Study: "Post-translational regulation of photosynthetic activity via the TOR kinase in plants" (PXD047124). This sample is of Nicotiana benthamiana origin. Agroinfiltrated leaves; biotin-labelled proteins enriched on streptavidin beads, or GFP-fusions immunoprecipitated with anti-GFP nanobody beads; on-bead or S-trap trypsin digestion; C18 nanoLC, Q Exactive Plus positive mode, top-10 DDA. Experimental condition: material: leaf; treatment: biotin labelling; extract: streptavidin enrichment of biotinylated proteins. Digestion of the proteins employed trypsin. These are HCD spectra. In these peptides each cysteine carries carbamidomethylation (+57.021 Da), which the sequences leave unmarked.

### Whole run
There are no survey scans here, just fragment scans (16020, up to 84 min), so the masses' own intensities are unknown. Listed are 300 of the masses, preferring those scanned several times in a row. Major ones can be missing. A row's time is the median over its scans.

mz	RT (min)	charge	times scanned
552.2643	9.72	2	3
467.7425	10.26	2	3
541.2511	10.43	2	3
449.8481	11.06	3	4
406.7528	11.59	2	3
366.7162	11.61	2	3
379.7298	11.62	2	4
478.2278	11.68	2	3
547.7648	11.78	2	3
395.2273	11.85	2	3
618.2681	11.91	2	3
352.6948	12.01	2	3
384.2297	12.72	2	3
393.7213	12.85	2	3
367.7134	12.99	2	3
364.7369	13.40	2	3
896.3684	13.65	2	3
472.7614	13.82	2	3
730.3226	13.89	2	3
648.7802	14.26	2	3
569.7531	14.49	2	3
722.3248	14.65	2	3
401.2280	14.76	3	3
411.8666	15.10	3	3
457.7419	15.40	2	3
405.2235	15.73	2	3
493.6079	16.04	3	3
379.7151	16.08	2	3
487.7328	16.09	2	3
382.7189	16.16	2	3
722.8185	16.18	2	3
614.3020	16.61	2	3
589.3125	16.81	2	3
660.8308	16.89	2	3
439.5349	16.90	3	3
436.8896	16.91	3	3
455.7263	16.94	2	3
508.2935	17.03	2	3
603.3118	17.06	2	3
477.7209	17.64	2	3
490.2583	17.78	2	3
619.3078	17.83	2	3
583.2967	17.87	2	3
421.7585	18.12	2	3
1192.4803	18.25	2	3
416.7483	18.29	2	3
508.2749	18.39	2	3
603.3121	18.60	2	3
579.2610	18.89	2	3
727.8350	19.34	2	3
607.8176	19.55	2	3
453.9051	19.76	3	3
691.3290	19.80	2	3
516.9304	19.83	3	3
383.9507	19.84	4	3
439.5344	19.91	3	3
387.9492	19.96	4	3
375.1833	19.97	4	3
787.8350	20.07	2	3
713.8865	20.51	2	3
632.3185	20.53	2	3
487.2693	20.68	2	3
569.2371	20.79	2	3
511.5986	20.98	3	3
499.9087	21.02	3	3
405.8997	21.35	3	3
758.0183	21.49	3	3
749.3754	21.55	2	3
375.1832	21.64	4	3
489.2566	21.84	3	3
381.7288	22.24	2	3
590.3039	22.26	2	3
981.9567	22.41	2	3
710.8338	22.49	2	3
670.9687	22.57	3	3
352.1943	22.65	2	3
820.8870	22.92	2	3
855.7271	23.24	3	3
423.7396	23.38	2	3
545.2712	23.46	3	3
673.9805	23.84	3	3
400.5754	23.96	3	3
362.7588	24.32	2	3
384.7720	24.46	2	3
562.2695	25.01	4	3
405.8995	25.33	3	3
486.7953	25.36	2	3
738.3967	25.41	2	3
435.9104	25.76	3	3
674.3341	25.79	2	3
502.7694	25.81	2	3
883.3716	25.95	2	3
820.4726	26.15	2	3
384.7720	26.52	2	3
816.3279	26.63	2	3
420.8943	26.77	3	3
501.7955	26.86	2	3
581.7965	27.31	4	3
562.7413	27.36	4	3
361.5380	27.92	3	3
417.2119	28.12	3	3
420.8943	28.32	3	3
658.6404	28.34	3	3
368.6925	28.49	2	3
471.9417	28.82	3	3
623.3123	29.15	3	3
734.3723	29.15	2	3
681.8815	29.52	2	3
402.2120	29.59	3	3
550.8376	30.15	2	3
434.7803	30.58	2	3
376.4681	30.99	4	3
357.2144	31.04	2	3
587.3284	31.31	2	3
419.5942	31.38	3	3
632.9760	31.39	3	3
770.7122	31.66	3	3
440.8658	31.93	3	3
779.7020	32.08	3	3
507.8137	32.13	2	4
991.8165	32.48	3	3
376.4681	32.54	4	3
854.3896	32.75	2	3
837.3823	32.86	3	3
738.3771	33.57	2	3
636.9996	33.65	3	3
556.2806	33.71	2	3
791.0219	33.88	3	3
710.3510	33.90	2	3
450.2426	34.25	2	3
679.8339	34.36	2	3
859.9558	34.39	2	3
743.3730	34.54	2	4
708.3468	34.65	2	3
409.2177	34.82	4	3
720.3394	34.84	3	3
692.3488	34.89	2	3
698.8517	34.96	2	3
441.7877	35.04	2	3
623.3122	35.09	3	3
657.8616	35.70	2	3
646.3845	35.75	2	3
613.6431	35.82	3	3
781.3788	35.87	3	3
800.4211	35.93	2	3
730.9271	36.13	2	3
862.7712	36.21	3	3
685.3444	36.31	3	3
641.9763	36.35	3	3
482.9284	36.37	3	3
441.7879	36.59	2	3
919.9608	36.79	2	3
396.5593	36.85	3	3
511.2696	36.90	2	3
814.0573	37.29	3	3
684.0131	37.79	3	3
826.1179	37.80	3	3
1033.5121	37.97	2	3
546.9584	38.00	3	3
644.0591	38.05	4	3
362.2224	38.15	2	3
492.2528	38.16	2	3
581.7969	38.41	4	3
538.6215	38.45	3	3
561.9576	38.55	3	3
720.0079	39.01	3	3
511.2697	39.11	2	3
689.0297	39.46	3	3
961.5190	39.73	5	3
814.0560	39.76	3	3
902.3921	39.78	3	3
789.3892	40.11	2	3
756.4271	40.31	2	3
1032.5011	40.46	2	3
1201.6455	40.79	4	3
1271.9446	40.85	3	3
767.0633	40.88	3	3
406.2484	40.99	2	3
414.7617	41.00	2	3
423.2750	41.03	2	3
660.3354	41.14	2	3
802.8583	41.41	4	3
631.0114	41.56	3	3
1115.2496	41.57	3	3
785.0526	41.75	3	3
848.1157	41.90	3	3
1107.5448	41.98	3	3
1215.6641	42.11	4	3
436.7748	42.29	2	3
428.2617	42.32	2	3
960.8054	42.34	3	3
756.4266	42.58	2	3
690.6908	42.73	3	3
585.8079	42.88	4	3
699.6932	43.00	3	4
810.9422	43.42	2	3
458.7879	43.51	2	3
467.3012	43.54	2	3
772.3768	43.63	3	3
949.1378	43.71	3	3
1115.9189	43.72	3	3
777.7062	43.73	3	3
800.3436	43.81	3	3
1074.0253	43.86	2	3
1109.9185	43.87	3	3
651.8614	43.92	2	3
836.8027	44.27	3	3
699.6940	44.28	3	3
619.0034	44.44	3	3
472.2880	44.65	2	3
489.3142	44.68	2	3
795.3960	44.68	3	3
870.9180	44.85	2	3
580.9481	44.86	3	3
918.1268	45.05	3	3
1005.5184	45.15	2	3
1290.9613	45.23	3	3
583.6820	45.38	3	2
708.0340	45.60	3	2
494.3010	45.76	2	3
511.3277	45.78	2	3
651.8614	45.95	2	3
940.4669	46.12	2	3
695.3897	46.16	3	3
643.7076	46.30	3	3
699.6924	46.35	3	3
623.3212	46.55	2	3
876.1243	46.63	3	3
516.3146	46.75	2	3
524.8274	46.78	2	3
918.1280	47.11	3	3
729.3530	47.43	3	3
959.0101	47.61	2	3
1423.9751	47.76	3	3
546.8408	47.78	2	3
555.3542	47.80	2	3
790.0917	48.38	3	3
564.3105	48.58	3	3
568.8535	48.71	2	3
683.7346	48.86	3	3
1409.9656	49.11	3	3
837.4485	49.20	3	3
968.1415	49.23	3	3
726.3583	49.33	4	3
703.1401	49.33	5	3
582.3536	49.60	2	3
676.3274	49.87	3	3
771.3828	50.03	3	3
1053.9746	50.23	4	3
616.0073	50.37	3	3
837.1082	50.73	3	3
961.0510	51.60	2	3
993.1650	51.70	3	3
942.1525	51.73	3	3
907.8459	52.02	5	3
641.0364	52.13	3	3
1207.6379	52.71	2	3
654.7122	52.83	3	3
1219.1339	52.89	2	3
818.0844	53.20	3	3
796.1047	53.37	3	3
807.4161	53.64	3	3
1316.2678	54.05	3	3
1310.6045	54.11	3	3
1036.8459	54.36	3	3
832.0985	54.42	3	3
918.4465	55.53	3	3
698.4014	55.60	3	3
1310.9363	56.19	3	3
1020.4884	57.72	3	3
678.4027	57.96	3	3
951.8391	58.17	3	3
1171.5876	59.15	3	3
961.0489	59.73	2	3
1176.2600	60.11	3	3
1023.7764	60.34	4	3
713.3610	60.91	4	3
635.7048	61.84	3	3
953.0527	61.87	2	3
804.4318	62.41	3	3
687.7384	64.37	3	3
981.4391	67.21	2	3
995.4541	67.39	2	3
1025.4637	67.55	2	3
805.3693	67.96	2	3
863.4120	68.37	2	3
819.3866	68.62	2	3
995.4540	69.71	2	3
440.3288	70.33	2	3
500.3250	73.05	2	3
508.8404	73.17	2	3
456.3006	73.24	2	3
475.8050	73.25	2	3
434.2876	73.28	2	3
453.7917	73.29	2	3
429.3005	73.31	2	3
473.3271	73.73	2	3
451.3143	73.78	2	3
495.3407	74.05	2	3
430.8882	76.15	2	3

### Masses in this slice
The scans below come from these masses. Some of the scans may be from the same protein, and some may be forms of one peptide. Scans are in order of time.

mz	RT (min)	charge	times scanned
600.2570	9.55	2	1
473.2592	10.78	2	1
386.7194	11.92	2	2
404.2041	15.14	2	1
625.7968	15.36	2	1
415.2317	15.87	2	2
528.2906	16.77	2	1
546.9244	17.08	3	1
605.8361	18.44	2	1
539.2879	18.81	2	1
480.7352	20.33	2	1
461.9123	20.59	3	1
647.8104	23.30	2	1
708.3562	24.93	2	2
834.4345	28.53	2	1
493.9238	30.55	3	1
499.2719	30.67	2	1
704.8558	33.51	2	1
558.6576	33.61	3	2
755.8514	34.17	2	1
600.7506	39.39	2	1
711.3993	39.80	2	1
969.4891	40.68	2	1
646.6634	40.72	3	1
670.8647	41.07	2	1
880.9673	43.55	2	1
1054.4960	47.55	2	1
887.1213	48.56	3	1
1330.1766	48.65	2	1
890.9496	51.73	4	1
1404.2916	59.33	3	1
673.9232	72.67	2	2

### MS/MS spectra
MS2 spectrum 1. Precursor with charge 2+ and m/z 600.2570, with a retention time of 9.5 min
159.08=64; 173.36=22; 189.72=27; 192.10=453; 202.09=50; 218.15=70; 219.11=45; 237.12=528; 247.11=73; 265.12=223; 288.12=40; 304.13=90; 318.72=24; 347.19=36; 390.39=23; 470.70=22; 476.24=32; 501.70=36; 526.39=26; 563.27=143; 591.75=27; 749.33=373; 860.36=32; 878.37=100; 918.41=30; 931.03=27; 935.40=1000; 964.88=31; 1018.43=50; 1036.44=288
Hits:
  YTGEGESEEAK (99%)
From: Fructose-bisphosphate aldolase (LOC107767559, A0A1S3XQ62, Nicotiana tabacum)
Peak assignments: 159.08 [int TG], 218.15 [y2], 237.12 [a2], 247.11 [b2-18], 265.12 [b2], 288.12 [int TGE], 304.13 [b3-18], 347.19 [y3], 476.24 [y4], 563.27 [y5], 749.33 [y7], 860.36 [y8-18], 878.37 [y8], 935.40 [y9], 1018.43 [y10-18], 1036.44 [y10]

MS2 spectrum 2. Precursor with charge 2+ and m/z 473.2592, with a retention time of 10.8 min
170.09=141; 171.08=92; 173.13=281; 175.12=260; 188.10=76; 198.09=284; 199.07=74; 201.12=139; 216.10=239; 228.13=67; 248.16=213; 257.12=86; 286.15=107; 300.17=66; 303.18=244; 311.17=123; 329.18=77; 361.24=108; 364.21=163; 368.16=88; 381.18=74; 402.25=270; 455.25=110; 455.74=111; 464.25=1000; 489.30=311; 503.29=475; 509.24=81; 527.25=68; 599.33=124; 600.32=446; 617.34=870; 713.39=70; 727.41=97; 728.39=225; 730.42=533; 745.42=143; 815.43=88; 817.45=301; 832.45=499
Hits:
  QSLNTVQR (99%)
From: TOM1-like protein 2 (LOC107817777, A0A1S4CDB0, Nicotiana tabacum)
Peak assignments: 175.12 [y1], 188.10 [a2], 198.09 [b2-18], 199.07 [b2-17], 216.10 [b2], 228.13 [int LN], 286.15 [y2-17], 300.17 [y5-18^2], 303.18 [y2], 311.17 [b3-18], 329.18 [b3], 402.25 [y3], 464.25 [precursor-18^2], 503.29 [y4], 527.25 [b5-17], 599.33 [y5-18], 600.32 [y5-17], 617.34 [y5], 713.39 [y6-17], 730.42 [y6], 817.45 [y7]
Another precursor seems to contribute: LSQQGAITK/2 at m/z 473.27, with 201.12 [b2], 248.16 [y2], 361.24 [y3], 489.30 [y5], 745.42 [y7], 832.45 [y8]

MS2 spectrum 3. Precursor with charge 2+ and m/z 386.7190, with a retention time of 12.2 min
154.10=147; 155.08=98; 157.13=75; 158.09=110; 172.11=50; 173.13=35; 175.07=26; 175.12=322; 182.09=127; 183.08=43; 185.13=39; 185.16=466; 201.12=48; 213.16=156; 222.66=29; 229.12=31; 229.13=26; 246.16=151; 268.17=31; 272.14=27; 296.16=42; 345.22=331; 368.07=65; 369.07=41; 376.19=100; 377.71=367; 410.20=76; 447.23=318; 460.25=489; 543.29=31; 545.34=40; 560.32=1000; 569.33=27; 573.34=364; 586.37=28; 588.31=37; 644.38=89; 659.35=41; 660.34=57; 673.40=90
Hits:
  QALDVAR (99%)
From: non-specific serine/threonine protein kinase (LOC104235216, A0A1U7X550, Nicotiana sylvestris)
Peak assignments: 157.13 [int AL-28], 158.09 [y1-17], 172.11 [a2], 175.12 [y1], 182.09 [b2-18], 183.08 [b2-17], 185.13 [int AL], 201.12 [int LD-28], 229.12 [int LD], 229.13 [y2-17], 246.16 [y2], 296.16 [b3-17], 345.22 [y3], 377.71 [precursor-18^2], 410.20 [b4-18], 460.25 [y4], 573.34 [y5], 644.38 [y6]

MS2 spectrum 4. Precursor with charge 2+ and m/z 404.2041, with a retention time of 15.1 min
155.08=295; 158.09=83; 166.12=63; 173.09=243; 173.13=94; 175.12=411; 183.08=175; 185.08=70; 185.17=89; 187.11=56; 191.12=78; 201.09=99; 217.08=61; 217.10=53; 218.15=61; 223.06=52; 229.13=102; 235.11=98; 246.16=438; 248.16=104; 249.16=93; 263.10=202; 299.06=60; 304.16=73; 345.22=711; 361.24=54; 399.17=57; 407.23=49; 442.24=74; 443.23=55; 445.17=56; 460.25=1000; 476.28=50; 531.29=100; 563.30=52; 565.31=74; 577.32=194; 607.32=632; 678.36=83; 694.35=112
Hits:
  EAFDVAR (99%)
From: TOM1-like protein 2 (LOC107817777, A0A1S4CDB0, Nicotiana tabacum)
Peak assignments: 158.09 [y1-17], 173.09 [a2], 175.12 [y1], 183.08 [b2-18], 201.09 [b2], 229.13 [y2-17], 235.11 [int FD-28], 246.16 [y2], 263.10 [int FD], 304.16 [y5^2], 345.22 [y3], 442.24 [y4-18], 445.17 [b4-18], 460.25 [y4], 607.32 [y5], 678.36 [y6]

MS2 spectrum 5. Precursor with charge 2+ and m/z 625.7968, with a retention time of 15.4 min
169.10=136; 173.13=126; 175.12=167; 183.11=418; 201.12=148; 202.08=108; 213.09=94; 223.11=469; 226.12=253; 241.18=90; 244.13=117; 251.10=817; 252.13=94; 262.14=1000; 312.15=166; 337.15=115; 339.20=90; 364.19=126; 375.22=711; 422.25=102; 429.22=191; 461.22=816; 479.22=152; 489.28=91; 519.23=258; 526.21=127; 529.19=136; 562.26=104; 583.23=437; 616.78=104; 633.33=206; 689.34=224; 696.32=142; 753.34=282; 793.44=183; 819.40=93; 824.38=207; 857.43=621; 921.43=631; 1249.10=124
Hits:
  VTEPAGLGGM(+15.99)M(+15.99)R (99%)
From: Uncharacterized protein LOC104227478 (LOC104227478, A0A1U7WDH5, Nicotiana sylvestris)
Peak assignments: 173.13 [a2], 175.12 [y1], 183.11 [b2-18], 201.12 [b2], 226.12 [int PAG], 312.15 [b3-18], 339.20 [int PAGL], 429.22 [y9-64^2], 461.22 [y9^2], 519.23 [y5-64], 526.21 [y4], 583.23 [y5], 689.34 [y7-64], 696.32 [y6], 753.34 [y7], 824.38 [y8], 857.43 [y9-64], 921.43 [y9]

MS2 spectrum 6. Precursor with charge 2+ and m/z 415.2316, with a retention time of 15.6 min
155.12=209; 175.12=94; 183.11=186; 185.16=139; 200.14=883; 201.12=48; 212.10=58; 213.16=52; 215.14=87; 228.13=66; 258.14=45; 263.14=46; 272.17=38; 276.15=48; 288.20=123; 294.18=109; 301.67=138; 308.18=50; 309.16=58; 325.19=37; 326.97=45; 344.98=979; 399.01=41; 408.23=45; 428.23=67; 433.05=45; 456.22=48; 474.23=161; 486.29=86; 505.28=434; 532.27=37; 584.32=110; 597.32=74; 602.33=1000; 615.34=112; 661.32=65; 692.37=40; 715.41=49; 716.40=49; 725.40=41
Hits:
  NLPPNFK (99%)
From: Histone H1-like (LOC104247469, A0A1U7YSJ5, Nicotiana sylvestris)
Peak assignments: 200.14 [a2], 212.10 [int PN], 228.13 [b2], 294.18 [y2], 301.67 [y5^2], 309.16 [int PPN], 325.19 [b3], 408.23 [y3], 456.22 [int PPNF], 505.28 [y4], 602.33 [y5], 715.41 [y6]

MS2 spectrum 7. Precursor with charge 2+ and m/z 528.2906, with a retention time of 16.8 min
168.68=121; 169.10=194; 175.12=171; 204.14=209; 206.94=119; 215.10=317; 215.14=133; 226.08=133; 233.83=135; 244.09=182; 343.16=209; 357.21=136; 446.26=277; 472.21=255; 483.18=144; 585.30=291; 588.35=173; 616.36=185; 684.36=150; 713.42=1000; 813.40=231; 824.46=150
Hits:
  VDQPAVLEGK (99%)
From: Uncharacterized protein LOC104239698 isoform X1 (LOC104239698, A0A1U7Y0E6, Nicotiana sylvestris)
Peak assignments: 169.10 [int PA], 204.14 [y2], 215.10 [b2], 244.09 [int DQ], 343.16 [b3], 357.21 [y7^2], 446.26 [y4], 616.36 [y6], 713.42 [y7], 824.46 [y8-17]

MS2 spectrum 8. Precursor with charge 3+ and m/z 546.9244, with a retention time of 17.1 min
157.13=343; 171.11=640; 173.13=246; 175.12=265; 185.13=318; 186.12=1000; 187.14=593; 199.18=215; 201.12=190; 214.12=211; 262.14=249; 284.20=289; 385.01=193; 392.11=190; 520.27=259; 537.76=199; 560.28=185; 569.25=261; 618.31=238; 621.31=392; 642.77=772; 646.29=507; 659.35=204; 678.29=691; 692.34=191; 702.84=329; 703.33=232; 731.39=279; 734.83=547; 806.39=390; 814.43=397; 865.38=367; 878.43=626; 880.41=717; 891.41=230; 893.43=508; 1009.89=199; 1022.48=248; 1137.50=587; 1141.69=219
Hits:
  GILAM(+15.99)DESNATCGKR (99%)
From: Fructose-bisphosphate aldolase (LOC107767559, A0A1S3XQ62, Nicotiana tabacum)
Peak assignments: 157.13 [int LA-28], 171.11 [b2], 175.12 [y1], 185.13 [int LA], 186.12 [int GK], 284.20 [b3], 392.11 [int M(+15.99)DE], 520.27 [y4], 569.25 [y10^2], 621.31 [y5], 642.77 [y11^2], 646.29 [y12-64^2], 678.29 [y12^2], 734.83 [y13^2], 806.39 [y7], 893.43 [y8], 1022.48 [y9], 1137.50 [y10]

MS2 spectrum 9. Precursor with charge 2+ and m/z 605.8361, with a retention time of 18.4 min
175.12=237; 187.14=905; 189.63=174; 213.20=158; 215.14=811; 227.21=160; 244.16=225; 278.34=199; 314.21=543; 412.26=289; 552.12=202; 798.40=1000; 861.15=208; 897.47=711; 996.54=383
Hits:
  TLVVGAEEPAPK (90%)
From: Ras-related protein RABA2a (LOC104220508, A0A1U7W4Y8, Nicotiana sylvestris)
Peak assignments: 187.14 [a2], 215.14 [b2], 244.16 [y2], 314.21 [b3], 412.26 [y4], 798.40 [y8], 897.47 [y9], 996.54 [y10]

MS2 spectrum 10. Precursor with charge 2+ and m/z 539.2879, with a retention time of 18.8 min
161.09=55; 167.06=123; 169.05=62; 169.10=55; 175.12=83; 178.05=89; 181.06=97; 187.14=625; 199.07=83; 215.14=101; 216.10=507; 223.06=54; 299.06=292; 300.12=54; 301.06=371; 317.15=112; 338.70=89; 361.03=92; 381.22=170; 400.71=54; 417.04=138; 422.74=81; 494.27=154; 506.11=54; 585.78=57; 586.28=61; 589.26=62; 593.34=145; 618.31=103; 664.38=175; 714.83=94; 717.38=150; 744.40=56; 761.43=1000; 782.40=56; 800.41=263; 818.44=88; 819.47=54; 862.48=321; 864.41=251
Hits:
  SQTPAVTAFR (99%)
From: Uncharacterized protein At3g27210-like (LOC104248909, A0A1U7YWL2, Nicotiana sylvestris)
Peak assignments: 169.10 [int PA], 175.12 [y1], 199.07 [b2-17], 216.10 [b2], 300.12 [b3-17], 317.15 [b3], 381.22 [y7^2], 422.74 [y8-18^2], 494.27 [y4], 593.34 [y5], 664.38 [y6], 744.40 [y7-17], 761.43 [y7], 862.48 [y8]

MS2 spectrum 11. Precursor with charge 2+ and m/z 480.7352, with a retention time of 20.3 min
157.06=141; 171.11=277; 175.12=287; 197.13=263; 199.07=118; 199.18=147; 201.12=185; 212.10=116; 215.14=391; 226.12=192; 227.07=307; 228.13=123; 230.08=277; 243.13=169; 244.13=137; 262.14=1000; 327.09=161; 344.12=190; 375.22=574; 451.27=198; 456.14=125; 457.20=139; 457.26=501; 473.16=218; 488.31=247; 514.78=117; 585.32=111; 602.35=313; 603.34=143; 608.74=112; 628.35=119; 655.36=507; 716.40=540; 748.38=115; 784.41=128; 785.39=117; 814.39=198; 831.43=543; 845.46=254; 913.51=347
Hits:
  (+42.01)-SDNNLLDK (99%)
From: TOM1-like protein 2 (LOC107817777, A0A1S4CDB0, Nicotiana tabacum)
Peak assignments: 227.07 [b2-18], 228.13 [int NL], 230.08 [int DN], 244.13 [y2-18], 262.14 [y2], 344.12 [int DNN], 375.22 [y3], 456.14 [b4-17], 457.20 [int DNNL], 473.16 [b4], 488.31 [y4], 585.32 [y5-17], 602.35 [y5], 716.40 [y6], 814.39 [y7-17], 831.43 [y7]

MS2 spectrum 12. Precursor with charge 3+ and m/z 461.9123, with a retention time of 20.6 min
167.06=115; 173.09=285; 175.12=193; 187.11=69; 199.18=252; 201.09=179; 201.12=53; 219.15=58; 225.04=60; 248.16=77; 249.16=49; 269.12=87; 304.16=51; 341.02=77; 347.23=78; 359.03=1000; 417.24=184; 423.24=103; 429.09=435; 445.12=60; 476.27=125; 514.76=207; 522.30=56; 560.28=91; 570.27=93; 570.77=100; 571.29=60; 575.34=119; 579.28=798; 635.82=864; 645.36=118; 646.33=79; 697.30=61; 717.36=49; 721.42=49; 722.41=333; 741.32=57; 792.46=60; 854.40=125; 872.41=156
Hits:
  LLERPENDLER (99%)
From: non-specific serine/threonine protein kinase (LOC104235216, A0A1U7X550, Nicotiana sylvestris)
Peak assignments: 175.12 [y1], 199.18 [a2], 304.16 [y2], 417.24 [y3], 514.76 [y8^2], 570.27 [y9-18^2], 570.77 [y9-17^2], 579.28 [y9^2], 635.82 [y10^2], 854.40 [y7-18], 872.41 [y7]

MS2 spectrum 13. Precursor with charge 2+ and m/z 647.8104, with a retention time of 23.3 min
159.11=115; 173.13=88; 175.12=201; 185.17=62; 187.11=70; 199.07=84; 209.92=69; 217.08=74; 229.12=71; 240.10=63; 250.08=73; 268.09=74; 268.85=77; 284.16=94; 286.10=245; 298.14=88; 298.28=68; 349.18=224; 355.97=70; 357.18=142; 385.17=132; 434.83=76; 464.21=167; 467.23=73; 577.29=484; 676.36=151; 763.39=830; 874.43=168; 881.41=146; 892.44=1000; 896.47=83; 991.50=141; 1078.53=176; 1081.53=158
Hits:
  ESSVESVLDSSR (99%)
From: Uncharacterized protein At1g03900-like (LOC104246390, A0A1U7YNV0, Nicotiana sylvestris)
Peak assignments: 159.11 [int SV-28], 175.12 [y1], 187.11 [int SV], 199.07 [b2-18], 217.08 [b2], 229.12 [int VE], 286.10 [b3-18], 349.18 [y3], 385.17 [b4-18], 464.21 [y4], 577.29 [y5], 676.36 [y6], 763.39 [y7], 874.43 [y8-18], 892.44 [y8], 991.50 [y9], 1078.53 [y10]

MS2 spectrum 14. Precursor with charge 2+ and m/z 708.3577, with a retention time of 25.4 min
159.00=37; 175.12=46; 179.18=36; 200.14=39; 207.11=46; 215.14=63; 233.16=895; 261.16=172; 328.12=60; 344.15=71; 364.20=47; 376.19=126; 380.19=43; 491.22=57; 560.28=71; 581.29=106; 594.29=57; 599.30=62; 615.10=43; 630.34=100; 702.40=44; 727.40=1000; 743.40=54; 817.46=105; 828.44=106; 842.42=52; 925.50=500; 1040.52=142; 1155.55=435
Hits:
  FIDDPTPPTGLDK (99%)
From: Photosystem II 22 kDa protein, chloroplastic (psbS1, Q2LAH0, Nicotiana benthamiana)
Peak assignments: 233.16 [a2], 261.16 [b2], 328.12 [int DDP], 344.15 [int IDD], 364.20 [y7^2], 376.19 [b3], 491.22 [b4], 581.29 [int PPTGLD], 630.34 [y6], 727.40 [y7], 828.44 [y8], 925.50 [y9], 1040.52 [y10], 1155.55 [y11]

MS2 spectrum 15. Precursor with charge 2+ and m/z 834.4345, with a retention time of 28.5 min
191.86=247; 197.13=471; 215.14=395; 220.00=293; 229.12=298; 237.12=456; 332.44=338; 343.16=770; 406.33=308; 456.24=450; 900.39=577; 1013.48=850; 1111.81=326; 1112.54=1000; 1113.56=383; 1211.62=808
Hits: none found

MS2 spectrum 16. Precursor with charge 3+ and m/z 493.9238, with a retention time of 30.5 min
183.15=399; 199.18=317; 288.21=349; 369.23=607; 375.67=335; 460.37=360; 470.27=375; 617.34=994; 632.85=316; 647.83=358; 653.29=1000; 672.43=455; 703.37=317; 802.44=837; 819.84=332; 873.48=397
Hits:
  DHESLAPIFTPPR (90%)
From: TOM1-like protein 2 (LOC107817777, A0A1S4CDB0, Nicotiana tabacum)
Peak assignments: 369.23 [y3], 375.67 [b7^2], 470.27 [y4], 617.34 [y5], 653.29 [b6]

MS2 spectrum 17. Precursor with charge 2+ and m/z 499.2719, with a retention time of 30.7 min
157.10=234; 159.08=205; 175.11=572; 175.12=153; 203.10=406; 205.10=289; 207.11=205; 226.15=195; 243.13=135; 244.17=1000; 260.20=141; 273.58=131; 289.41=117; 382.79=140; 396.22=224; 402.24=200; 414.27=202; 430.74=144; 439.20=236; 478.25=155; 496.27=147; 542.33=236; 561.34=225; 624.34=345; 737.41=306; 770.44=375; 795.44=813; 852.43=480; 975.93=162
Hits:
  TTSFFGLPK (98%)
From: Uncharacterized protein LOC104227478 (LOC104227478, A0A1U7WDH5, Nicotiana sylvestris)
Peak assignments: 175.11 [a2], 203.10 [b2], 226.15 [y2-18], 244.17 [y2], 414.27 [y4], 439.20 [int SFFG], 561.34 [y5], 795.44 [y7]

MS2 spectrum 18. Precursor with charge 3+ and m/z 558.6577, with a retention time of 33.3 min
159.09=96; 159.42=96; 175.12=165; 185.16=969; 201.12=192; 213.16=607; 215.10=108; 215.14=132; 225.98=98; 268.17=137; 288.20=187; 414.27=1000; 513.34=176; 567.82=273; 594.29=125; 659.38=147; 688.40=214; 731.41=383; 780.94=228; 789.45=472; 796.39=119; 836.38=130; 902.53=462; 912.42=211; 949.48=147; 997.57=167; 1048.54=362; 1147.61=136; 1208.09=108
Hits:
  IVDVLHEQNIVPGIK (99%)
From: a variant or close relative of Fructose-bisphosphate aldolase (LOC107767559, A0A1S3XQ62, Nicotiana tabacum)
Peak assignments: 185.16 [a2], 213.16 [b2], 215.10 [int VD], 268.17 [int PGI], 414.27 [y4], 513.34 [y5], 567.82 [y10^2], 731.41 [y13^2], 780.94 [y14^2], 997.57 [y9], 1048.54 [b9]

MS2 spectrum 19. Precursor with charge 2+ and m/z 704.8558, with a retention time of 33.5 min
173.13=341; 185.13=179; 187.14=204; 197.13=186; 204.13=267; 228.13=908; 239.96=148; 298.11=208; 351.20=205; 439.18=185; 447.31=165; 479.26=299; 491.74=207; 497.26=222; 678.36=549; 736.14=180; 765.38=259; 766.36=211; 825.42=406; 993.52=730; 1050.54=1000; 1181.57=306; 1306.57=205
Hits:
  LNMGPAFAQGAFGK (99%)
From: non-specific serine/threonine protein kinase (LOC104235216, A0A1U7X550, Nicotiana sylvestris)
Peak assignments: 204.13 [y2], 228.13 [b2], 351.20 [y3], 479.26 [y5], 497.26 [y10^2], 678.36 [y7], 825.42 [y8], 993.52 [y10], 1050.54 [y11], 1181.57 [y12]

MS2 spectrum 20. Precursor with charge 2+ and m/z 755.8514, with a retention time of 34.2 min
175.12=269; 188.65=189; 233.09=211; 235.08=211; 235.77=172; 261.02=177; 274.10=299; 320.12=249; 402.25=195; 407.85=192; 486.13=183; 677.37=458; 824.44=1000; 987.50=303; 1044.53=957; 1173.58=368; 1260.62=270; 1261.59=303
Hits:
  YSSEGYFFQNIR (99%)
From: Probable glycosyltransferase At5g03795 (LOC104219311, A0A1U7VJN5, Nicotiana sylvestris)
Peak assignments: 175.12 [y1], 233.09 [b2-18], 274.10 [int SEG], 320.12 [b3-18], 677.37 [y5], 824.44 [y6], 987.50 [y7], 1044.53 [y8], 1173.58 [y9], 1260.62 [y10]

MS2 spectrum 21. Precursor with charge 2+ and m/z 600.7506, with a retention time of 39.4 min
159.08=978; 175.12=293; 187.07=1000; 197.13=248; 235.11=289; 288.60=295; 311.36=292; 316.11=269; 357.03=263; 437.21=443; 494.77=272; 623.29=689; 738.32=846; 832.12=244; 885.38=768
Hits:
  DAEFDWFDR (99%)
From: Uncharacterized protein LOC104227478 (LOC104227478, A0A1U7WDH5, Nicotiana sylvestris)
Peak assignments: 159.08 [a2], 175.12 [y1], 187.07 [b2], 316.11 [b3], 437.21 [y3], 623.29 [y4], 738.32 [y5], 885.38 [y6]

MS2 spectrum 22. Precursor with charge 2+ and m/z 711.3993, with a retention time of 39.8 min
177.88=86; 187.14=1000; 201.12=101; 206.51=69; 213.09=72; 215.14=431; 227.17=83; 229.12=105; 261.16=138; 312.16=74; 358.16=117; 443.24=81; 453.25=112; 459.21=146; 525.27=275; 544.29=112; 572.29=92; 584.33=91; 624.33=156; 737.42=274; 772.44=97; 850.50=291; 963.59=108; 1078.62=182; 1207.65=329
Hits:
  TLEDIILVTYNK (99%)
From: Superoxide dismutase (LOC107805394, W0KRH1, Nicotiana tabacum)
Peak assignments: 187.14 [a2], 201.12 [int VT], 215.14 [b2], 227.17 [int II], 229.12 [int DI], 261.16 [y2], 358.16 [int LED], 459.21 [b4], 525.27 [y4], 544.29 [a5], 572.29 [b5], 624.33 [y5], 737.42 [y6], 850.50 [y7], 963.59 [y8], 1078.62 [y9], 1207.65 [y10]

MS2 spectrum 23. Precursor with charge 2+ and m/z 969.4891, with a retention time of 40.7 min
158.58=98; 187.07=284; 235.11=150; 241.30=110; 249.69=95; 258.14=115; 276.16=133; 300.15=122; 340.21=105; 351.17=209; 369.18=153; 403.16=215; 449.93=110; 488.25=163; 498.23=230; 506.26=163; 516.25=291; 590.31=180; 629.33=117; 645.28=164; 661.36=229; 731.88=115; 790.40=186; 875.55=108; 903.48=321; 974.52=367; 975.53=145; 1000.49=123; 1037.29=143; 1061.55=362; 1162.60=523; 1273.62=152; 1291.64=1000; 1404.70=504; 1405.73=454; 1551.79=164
Hits:
  EGLSFIETSALEATNVEK (99%)
From: Ras-related protein RABA2a (LOC104220508, A0A1U7W4Y8, Nicotiana sylvestris)
Peak assignments: 187.07 [b2], 235.11 [int SF], 258.14 [y2-18], 276.16 [y2], 300.15 [b3], 369.18 [b4-18], 516.25 [b5-18], 590.31 [y5], 629.33 [b6-18], 661.36 [y6], 790.40 [y7], 903.48 [y8], 974.52 [y9], 1061.55 [y10], 1162.60 [y11], 1273.62 [y12-18], 1291.64 [y12], 1404.70 [y13], 1551.79 [y14]

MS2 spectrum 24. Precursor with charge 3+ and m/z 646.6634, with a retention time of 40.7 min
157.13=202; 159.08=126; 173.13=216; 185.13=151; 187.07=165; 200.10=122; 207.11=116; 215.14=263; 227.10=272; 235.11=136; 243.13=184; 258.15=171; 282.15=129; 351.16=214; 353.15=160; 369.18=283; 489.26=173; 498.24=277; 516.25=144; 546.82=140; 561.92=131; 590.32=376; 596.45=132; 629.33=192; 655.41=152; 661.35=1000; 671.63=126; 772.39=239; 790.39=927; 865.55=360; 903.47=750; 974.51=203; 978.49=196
The same neutral mass as scan 23, at another charge and at about the same time. The peaks in common include scan 23's b2, y5, y6, y7, y8 and y9.
Hits:
  EGLSFIETSALEATNVEK (90%)
From: Ras-related protein RABA2a (LOC104220508, A0A1U7W4Y8, Nicotiana sylvestris)
Peak assignments: 157.13 [int AL-28], 159.08 [a2], 185.13 [int AL], 187.07 [b2], 207.11 [int SF-28], 215.14 [int IE-28], 235.11 [int SF], 243.13 [int IE], 258.15 [y2-18], 282.15 [b3-18], 369.18 [b4-18], 489.26 [y4], 516.25 [b5-18], 590.32 [y5], 629.33 [b6-18], 661.35 [y6], 772.39 [y7-18], 790.39 [y7], 903.47 [y8], 974.51 [y9]

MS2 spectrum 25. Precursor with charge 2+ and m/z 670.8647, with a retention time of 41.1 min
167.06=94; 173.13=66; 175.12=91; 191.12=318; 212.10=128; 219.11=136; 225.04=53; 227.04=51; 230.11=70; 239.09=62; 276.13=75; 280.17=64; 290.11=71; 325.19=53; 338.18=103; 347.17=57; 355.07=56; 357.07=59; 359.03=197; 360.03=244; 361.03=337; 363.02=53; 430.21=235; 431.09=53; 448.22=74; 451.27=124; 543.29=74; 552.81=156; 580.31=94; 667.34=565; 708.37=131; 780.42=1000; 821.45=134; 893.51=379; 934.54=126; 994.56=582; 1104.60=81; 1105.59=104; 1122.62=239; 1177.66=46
Hits:
  AFQTILSEIYR (99%)
From: Ras-related protein RABA2a (LOC104220508, A0A1U7W4Y8, Nicotiana sylvestris)
Peak assignments: 175.12 [y1], 191.12 [a2], 212.10 [int QT-18], 219.11 [b2], 230.11 [int QT], 276.13 [int FQ], 338.18 [y2], 347.17 [b3], 430.21 [b4-18], 448.22 [b4], 451.27 [y3], 543.29 [b5-18], 552.81 [y9-18^2], 580.31 [y4], 667.34 [y5], 780.42 [y6], 893.51 [y7], 994.56 [y8], 1104.60 [y9-18], 1105.59 [y9-17], 1122.62 [y9]

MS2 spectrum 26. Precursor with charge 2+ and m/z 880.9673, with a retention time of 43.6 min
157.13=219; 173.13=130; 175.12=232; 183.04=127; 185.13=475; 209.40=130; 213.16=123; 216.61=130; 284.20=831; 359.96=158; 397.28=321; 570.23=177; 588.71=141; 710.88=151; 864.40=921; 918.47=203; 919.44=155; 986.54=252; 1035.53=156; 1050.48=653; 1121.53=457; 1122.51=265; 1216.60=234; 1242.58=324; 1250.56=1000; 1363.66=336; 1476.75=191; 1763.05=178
Hits:
  ALVLIEAWGESSSELR at M+1 (99%)
From: TOM1-like protein 2 (LOC107817777, A0A1S4CDB0, Nicotiana tabacum)
Peak assignments: 157.13 [a2], 175.12 [y1], 185.13 [b2], 213.16 [int LV], 284.20 [b3], 397.28 [b4], 864.40 [y8], 1050.48 [y9], 1121.53 [y10], 1250.56 [y11], 1363.66 [y12], 1476.75 [y13]

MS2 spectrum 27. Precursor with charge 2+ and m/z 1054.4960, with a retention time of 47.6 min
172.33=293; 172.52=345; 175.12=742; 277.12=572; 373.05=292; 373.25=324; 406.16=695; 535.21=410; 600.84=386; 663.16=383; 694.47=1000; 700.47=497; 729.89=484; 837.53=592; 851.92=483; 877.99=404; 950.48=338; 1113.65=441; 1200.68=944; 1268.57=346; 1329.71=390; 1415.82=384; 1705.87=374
Hits:
  (+42.01)-SFEEDEESFEHTLLVVR (99%)
From: Uncharacterized protein At1g03900-like (LOC104246390, A0A1U7YNV0, Nicotiana sylvestris)
Peak assignments: 175.12 [y1], 277.12 [b2], 373.25 [y3], 406.16 [b3], 535.21 [b4], 600.84 [y10^2], 700.47 [y6], 729.89 [y12^2], 837.53 [y7], 851.92 [y14^2], 1113.65 [y9], 1200.68 [y10], 1329.71 [y11]

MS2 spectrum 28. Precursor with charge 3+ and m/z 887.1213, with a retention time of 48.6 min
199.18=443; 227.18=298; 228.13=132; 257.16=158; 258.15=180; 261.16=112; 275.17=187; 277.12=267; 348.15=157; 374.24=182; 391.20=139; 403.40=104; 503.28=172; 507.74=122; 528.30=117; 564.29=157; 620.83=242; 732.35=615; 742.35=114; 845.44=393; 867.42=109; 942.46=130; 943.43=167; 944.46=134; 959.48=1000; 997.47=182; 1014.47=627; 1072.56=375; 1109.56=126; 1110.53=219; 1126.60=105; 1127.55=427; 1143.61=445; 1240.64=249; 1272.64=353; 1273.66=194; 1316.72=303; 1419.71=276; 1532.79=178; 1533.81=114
Hits:
  IIETAGDNEALLFEALNINDEVQK (99%)
From: TOM1-like protein 2 (LOC107817777, A0A1S4CDB0, Nicotiana tabacum)
Peak assignments: 199.18 [a2], 227.18 [b2], 228.13 [int LN], 257.16 [y2-18], 258.15 [y2-17], 261.16 [int LF], 275.17 [y2], 277.12 [int FE], 348.15 [int FEA], 374.24 [y3], 503.28 [y4], 528.30 [b5], 732.35 [y6], 845.44 [y7], 942.46 [y8-17], 943.43 [b9], 959.48 [y8], 1014.47 [b10], 1072.56 [y9], 1110.53 [b11-17], 1127.55 [b11], 1143.61 [y10], 1240.64 [b12], 1272.64 [y11], 1419.71 [y12], 1532.79 [y13]

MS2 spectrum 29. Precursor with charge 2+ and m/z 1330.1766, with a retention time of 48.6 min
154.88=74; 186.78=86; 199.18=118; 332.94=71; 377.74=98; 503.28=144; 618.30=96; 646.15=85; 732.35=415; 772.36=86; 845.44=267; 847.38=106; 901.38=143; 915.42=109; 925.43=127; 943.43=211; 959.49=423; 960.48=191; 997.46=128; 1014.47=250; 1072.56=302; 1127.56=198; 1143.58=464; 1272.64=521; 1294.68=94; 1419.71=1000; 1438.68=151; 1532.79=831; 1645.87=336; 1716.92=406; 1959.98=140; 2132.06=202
Same neutral mass as scan 28, in a different charge state and at about the same time. Recurring here: that scan's y6, y7, y8, y9, y10, y11, y12 and y13.
Hits:
  IIETAGDNEALLFEALNINDEVQK (99%)
From: TOM1-like protein 2 (LOC107817777, A0A1S4CDB0, Nicotiana tabacum)
Peak assignments: 199.18 [a2], 503.28 [y4], 618.30 [y5], 732.35 [y6], 845.44 [y7], 925.43 [b9-18], 943.43 [b9], 959.49 [y8], 997.46 [b10-17], 1014.47 [b10], 1072.56 [y9], 1127.56 [b11], 1143.58 [y10], 1272.64 [y11], 1419.71 [y12], 1532.79 [y13], 1645.87 [y14], 1716.92 [y15], 1959.98 [y17], 2132.06 [y19]

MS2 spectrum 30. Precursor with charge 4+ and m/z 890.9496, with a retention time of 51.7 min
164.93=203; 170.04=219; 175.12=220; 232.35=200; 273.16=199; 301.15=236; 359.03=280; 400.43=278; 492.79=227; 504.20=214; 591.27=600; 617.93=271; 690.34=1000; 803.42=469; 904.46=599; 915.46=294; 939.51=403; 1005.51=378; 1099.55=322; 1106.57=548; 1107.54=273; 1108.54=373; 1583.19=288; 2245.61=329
Hits:
  NSVELLTTVLSSSPQQDALQDDLTTTLVQQCR (90%)
From: TOM1-like protein 2 (LOC107817777, A0A1S4CDB0, Nicotiana tabacum)
Peak assignments: 175.12 [y1], 301.15 [b3], 591.27 [y4], 690.34 [y5], 803.42 [y6], 904.46 [y7], 939.51 [b9-18], 1005.51 [y8], 1106.57 [y9]

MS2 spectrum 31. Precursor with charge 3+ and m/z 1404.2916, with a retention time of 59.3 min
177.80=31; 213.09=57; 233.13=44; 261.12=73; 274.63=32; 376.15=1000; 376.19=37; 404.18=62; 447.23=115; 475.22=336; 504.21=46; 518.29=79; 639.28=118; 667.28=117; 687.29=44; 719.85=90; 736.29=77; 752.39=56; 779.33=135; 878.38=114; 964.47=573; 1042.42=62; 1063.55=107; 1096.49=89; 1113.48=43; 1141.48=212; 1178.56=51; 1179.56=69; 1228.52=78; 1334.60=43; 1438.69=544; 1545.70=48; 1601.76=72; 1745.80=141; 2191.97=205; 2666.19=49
Hits: unknown

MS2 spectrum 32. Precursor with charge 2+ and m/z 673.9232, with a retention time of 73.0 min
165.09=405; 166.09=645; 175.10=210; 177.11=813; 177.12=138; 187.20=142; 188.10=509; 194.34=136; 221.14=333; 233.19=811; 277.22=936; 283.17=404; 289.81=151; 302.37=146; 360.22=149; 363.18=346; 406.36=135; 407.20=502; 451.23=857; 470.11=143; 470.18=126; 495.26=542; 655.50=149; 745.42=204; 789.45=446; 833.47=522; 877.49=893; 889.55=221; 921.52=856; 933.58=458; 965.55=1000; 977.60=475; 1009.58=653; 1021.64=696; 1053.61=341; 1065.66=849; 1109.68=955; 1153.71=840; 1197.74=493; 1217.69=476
Hits: no reliable match

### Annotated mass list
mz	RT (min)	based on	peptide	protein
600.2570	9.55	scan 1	YTGEGESEEAK	Fructose-bisphosphate aldolase (A0A1S3XQ62)
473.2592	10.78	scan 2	QSLNTVQR	TOM1-like protein 2 (A0A1S4CDB0)
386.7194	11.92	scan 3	QALDVAR	non-specific serine/threonine protein kinase (A0A1U7X550)
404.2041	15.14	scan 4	EAFDVAR	TOM1-like protein 2 (A0A1S4CDB0)
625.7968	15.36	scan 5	VTEPAGLGGM(+15.99)M(+15.99)R	Uncharacterized protein LOC104227478 (A0A1U7WDH5)
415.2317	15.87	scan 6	NLPPNFK	Histone H1-like (A0A1U7YSJ5)
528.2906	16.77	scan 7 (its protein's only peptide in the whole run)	VDQPAVLEGK	Uncharacterized protein LOC104239698 isoform X1 (A0A1U7Y0E6) (rests on one peptide)
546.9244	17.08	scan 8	GILAM(+15.99)DESNATCGKR	Fructose-bisphosphate aldolase (A0A1S3XQ62)
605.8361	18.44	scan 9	TLVVGAEEPAPK	Ras-related protein RABA2a (A0A1U7W4Y8)
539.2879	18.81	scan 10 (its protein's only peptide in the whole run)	SQTPAVTAFR	Uncharacterized protein At3g27210-like (A0A1U7YWL2) (rests on one peptide)
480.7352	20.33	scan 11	(+42.01)-SDNNLLDK	TOM1-like protein 2 (A0A1S4CDB0)
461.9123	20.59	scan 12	LLERPENDLER	non-specific serine/threonine protein kinase (A0A1U7X550)
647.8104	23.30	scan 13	ESSVESVLDSSR	Uncharacterized protein At1g03900-like (A0A1U7YNV0)
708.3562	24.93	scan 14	FIDDPTPPTGLDK	psbS1
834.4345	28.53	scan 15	unlabelled	-
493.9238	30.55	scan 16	DHESLAPIFTPPR	TOM1-like protein 2 (A0A1S4CDB0)
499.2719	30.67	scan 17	TTSFFGLPK	Uncharacterized protein LOC104227478 (A0A1U7WDH5)
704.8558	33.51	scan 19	LNMGPAFAQGAFGK	non-specific serine/threonine protein kinase (A0A1U7X550)
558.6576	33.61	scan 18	IVDVLHEQNIVPGIK	a variant or close relative of Fructose-bisphosphate aldolase (A0A1S3XQ62)
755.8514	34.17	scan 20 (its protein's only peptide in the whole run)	YSSEGYFFQNIR	Probable glycosyltransferase At5g03795 (A0A1U7VJN5) (rests on one peptide)
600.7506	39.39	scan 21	DAEFDWFDR	Uncharacterized protein LOC104227478 (A0A1U7WDH5)
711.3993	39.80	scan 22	TLEDIILVTYNK	Superoxide dismutase (W0KRH1)
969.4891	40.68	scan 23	EGLSFIETSALEATNVEK	Ras-related protein RABA2a (A0A1U7W4Y8)
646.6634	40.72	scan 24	EGLSFIETSALEATNVEK	Ras-related protein RABA2a (A0A1U7W4Y8)
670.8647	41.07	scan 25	AFQTILSEIYR	Ras-related protein RABA2a (A0A1U7W4Y8)
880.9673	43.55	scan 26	ALVLIEAWGESSSELR at M+1	TOM1-like protein 2 (A0A1S4CDB0)
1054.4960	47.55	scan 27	(+42.01)-SFEEDEESFEHTLLVVR	Uncharacterized protein At1g03900-like (A0A1U7YNV0)
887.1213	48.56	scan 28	IIETAGDNEALLFEALNINDEVQK	TOM1-like protein 2 (A0A1S4CDB0)
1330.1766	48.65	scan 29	IIETAGDNEALLFEALNINDEVQK	TOM1-like protein 2 (A0A1S4CDB0)
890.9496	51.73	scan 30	NSVELLTTVLSSSPQQDALQDDLTTTLVQQCR	TOM1-like protein 2 (A0A1S4CDB0)
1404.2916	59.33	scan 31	unlabelled	-
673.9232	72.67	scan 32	probably a PEG-type polymer or detergent, in a series 44.026 Da apart in neutral mass	-

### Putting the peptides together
- Scans 1, 8 and 18: 3 peptides of Fructose-bisphosphate aldolase (LOC107767559, A0A1S3XQ62, Nicotiana tabacum) or of its close relatives.
- Scans 2, 4, 11, 16, 26, 28, 29 and 30: 7 peptides of TOM1-like protein 2 (LOC107817777, A0A1S4CDB0, Nicotiana tabacum). These scans cover residues 2-9, 149-164, 187-199 and 230-300 of its 395 residues.
- Scans 3, 12 and 19: 3 peptides of non-specific serine/threonine protein kinase (LOC104235216, A0A1U7X550, Nicotiana sylvestris). These scans cover residues 131-144, 159-169 and 237-243 of its 412 residues.
- Scans 5, 17 and 21: 3 peptides of Uncharacterized protein LOC104227478 (LOC104227478, A0A1U7WDH5, Nicotiana sylvestris). These scans cover residues 61-69, 109-117 and 246-257 of its 292 residues.
- Scans 9, 23, 24 and 25: 3 peptides of Ras-related protein RABA2a (LOC104220508, A0A1U7W4Y8, Nicotiana sylvestris). These scans cover residues 147-175 and 197-208 of its 215 residues.
- Scans 13 and 27: 2 peptides of Uncharacterized protein At1g03900-like (LOC104246390, A0A1U7YNV0, Nicotiana sylvestris). These scans cover residues 2-18 and 83-94 of its 278 residues.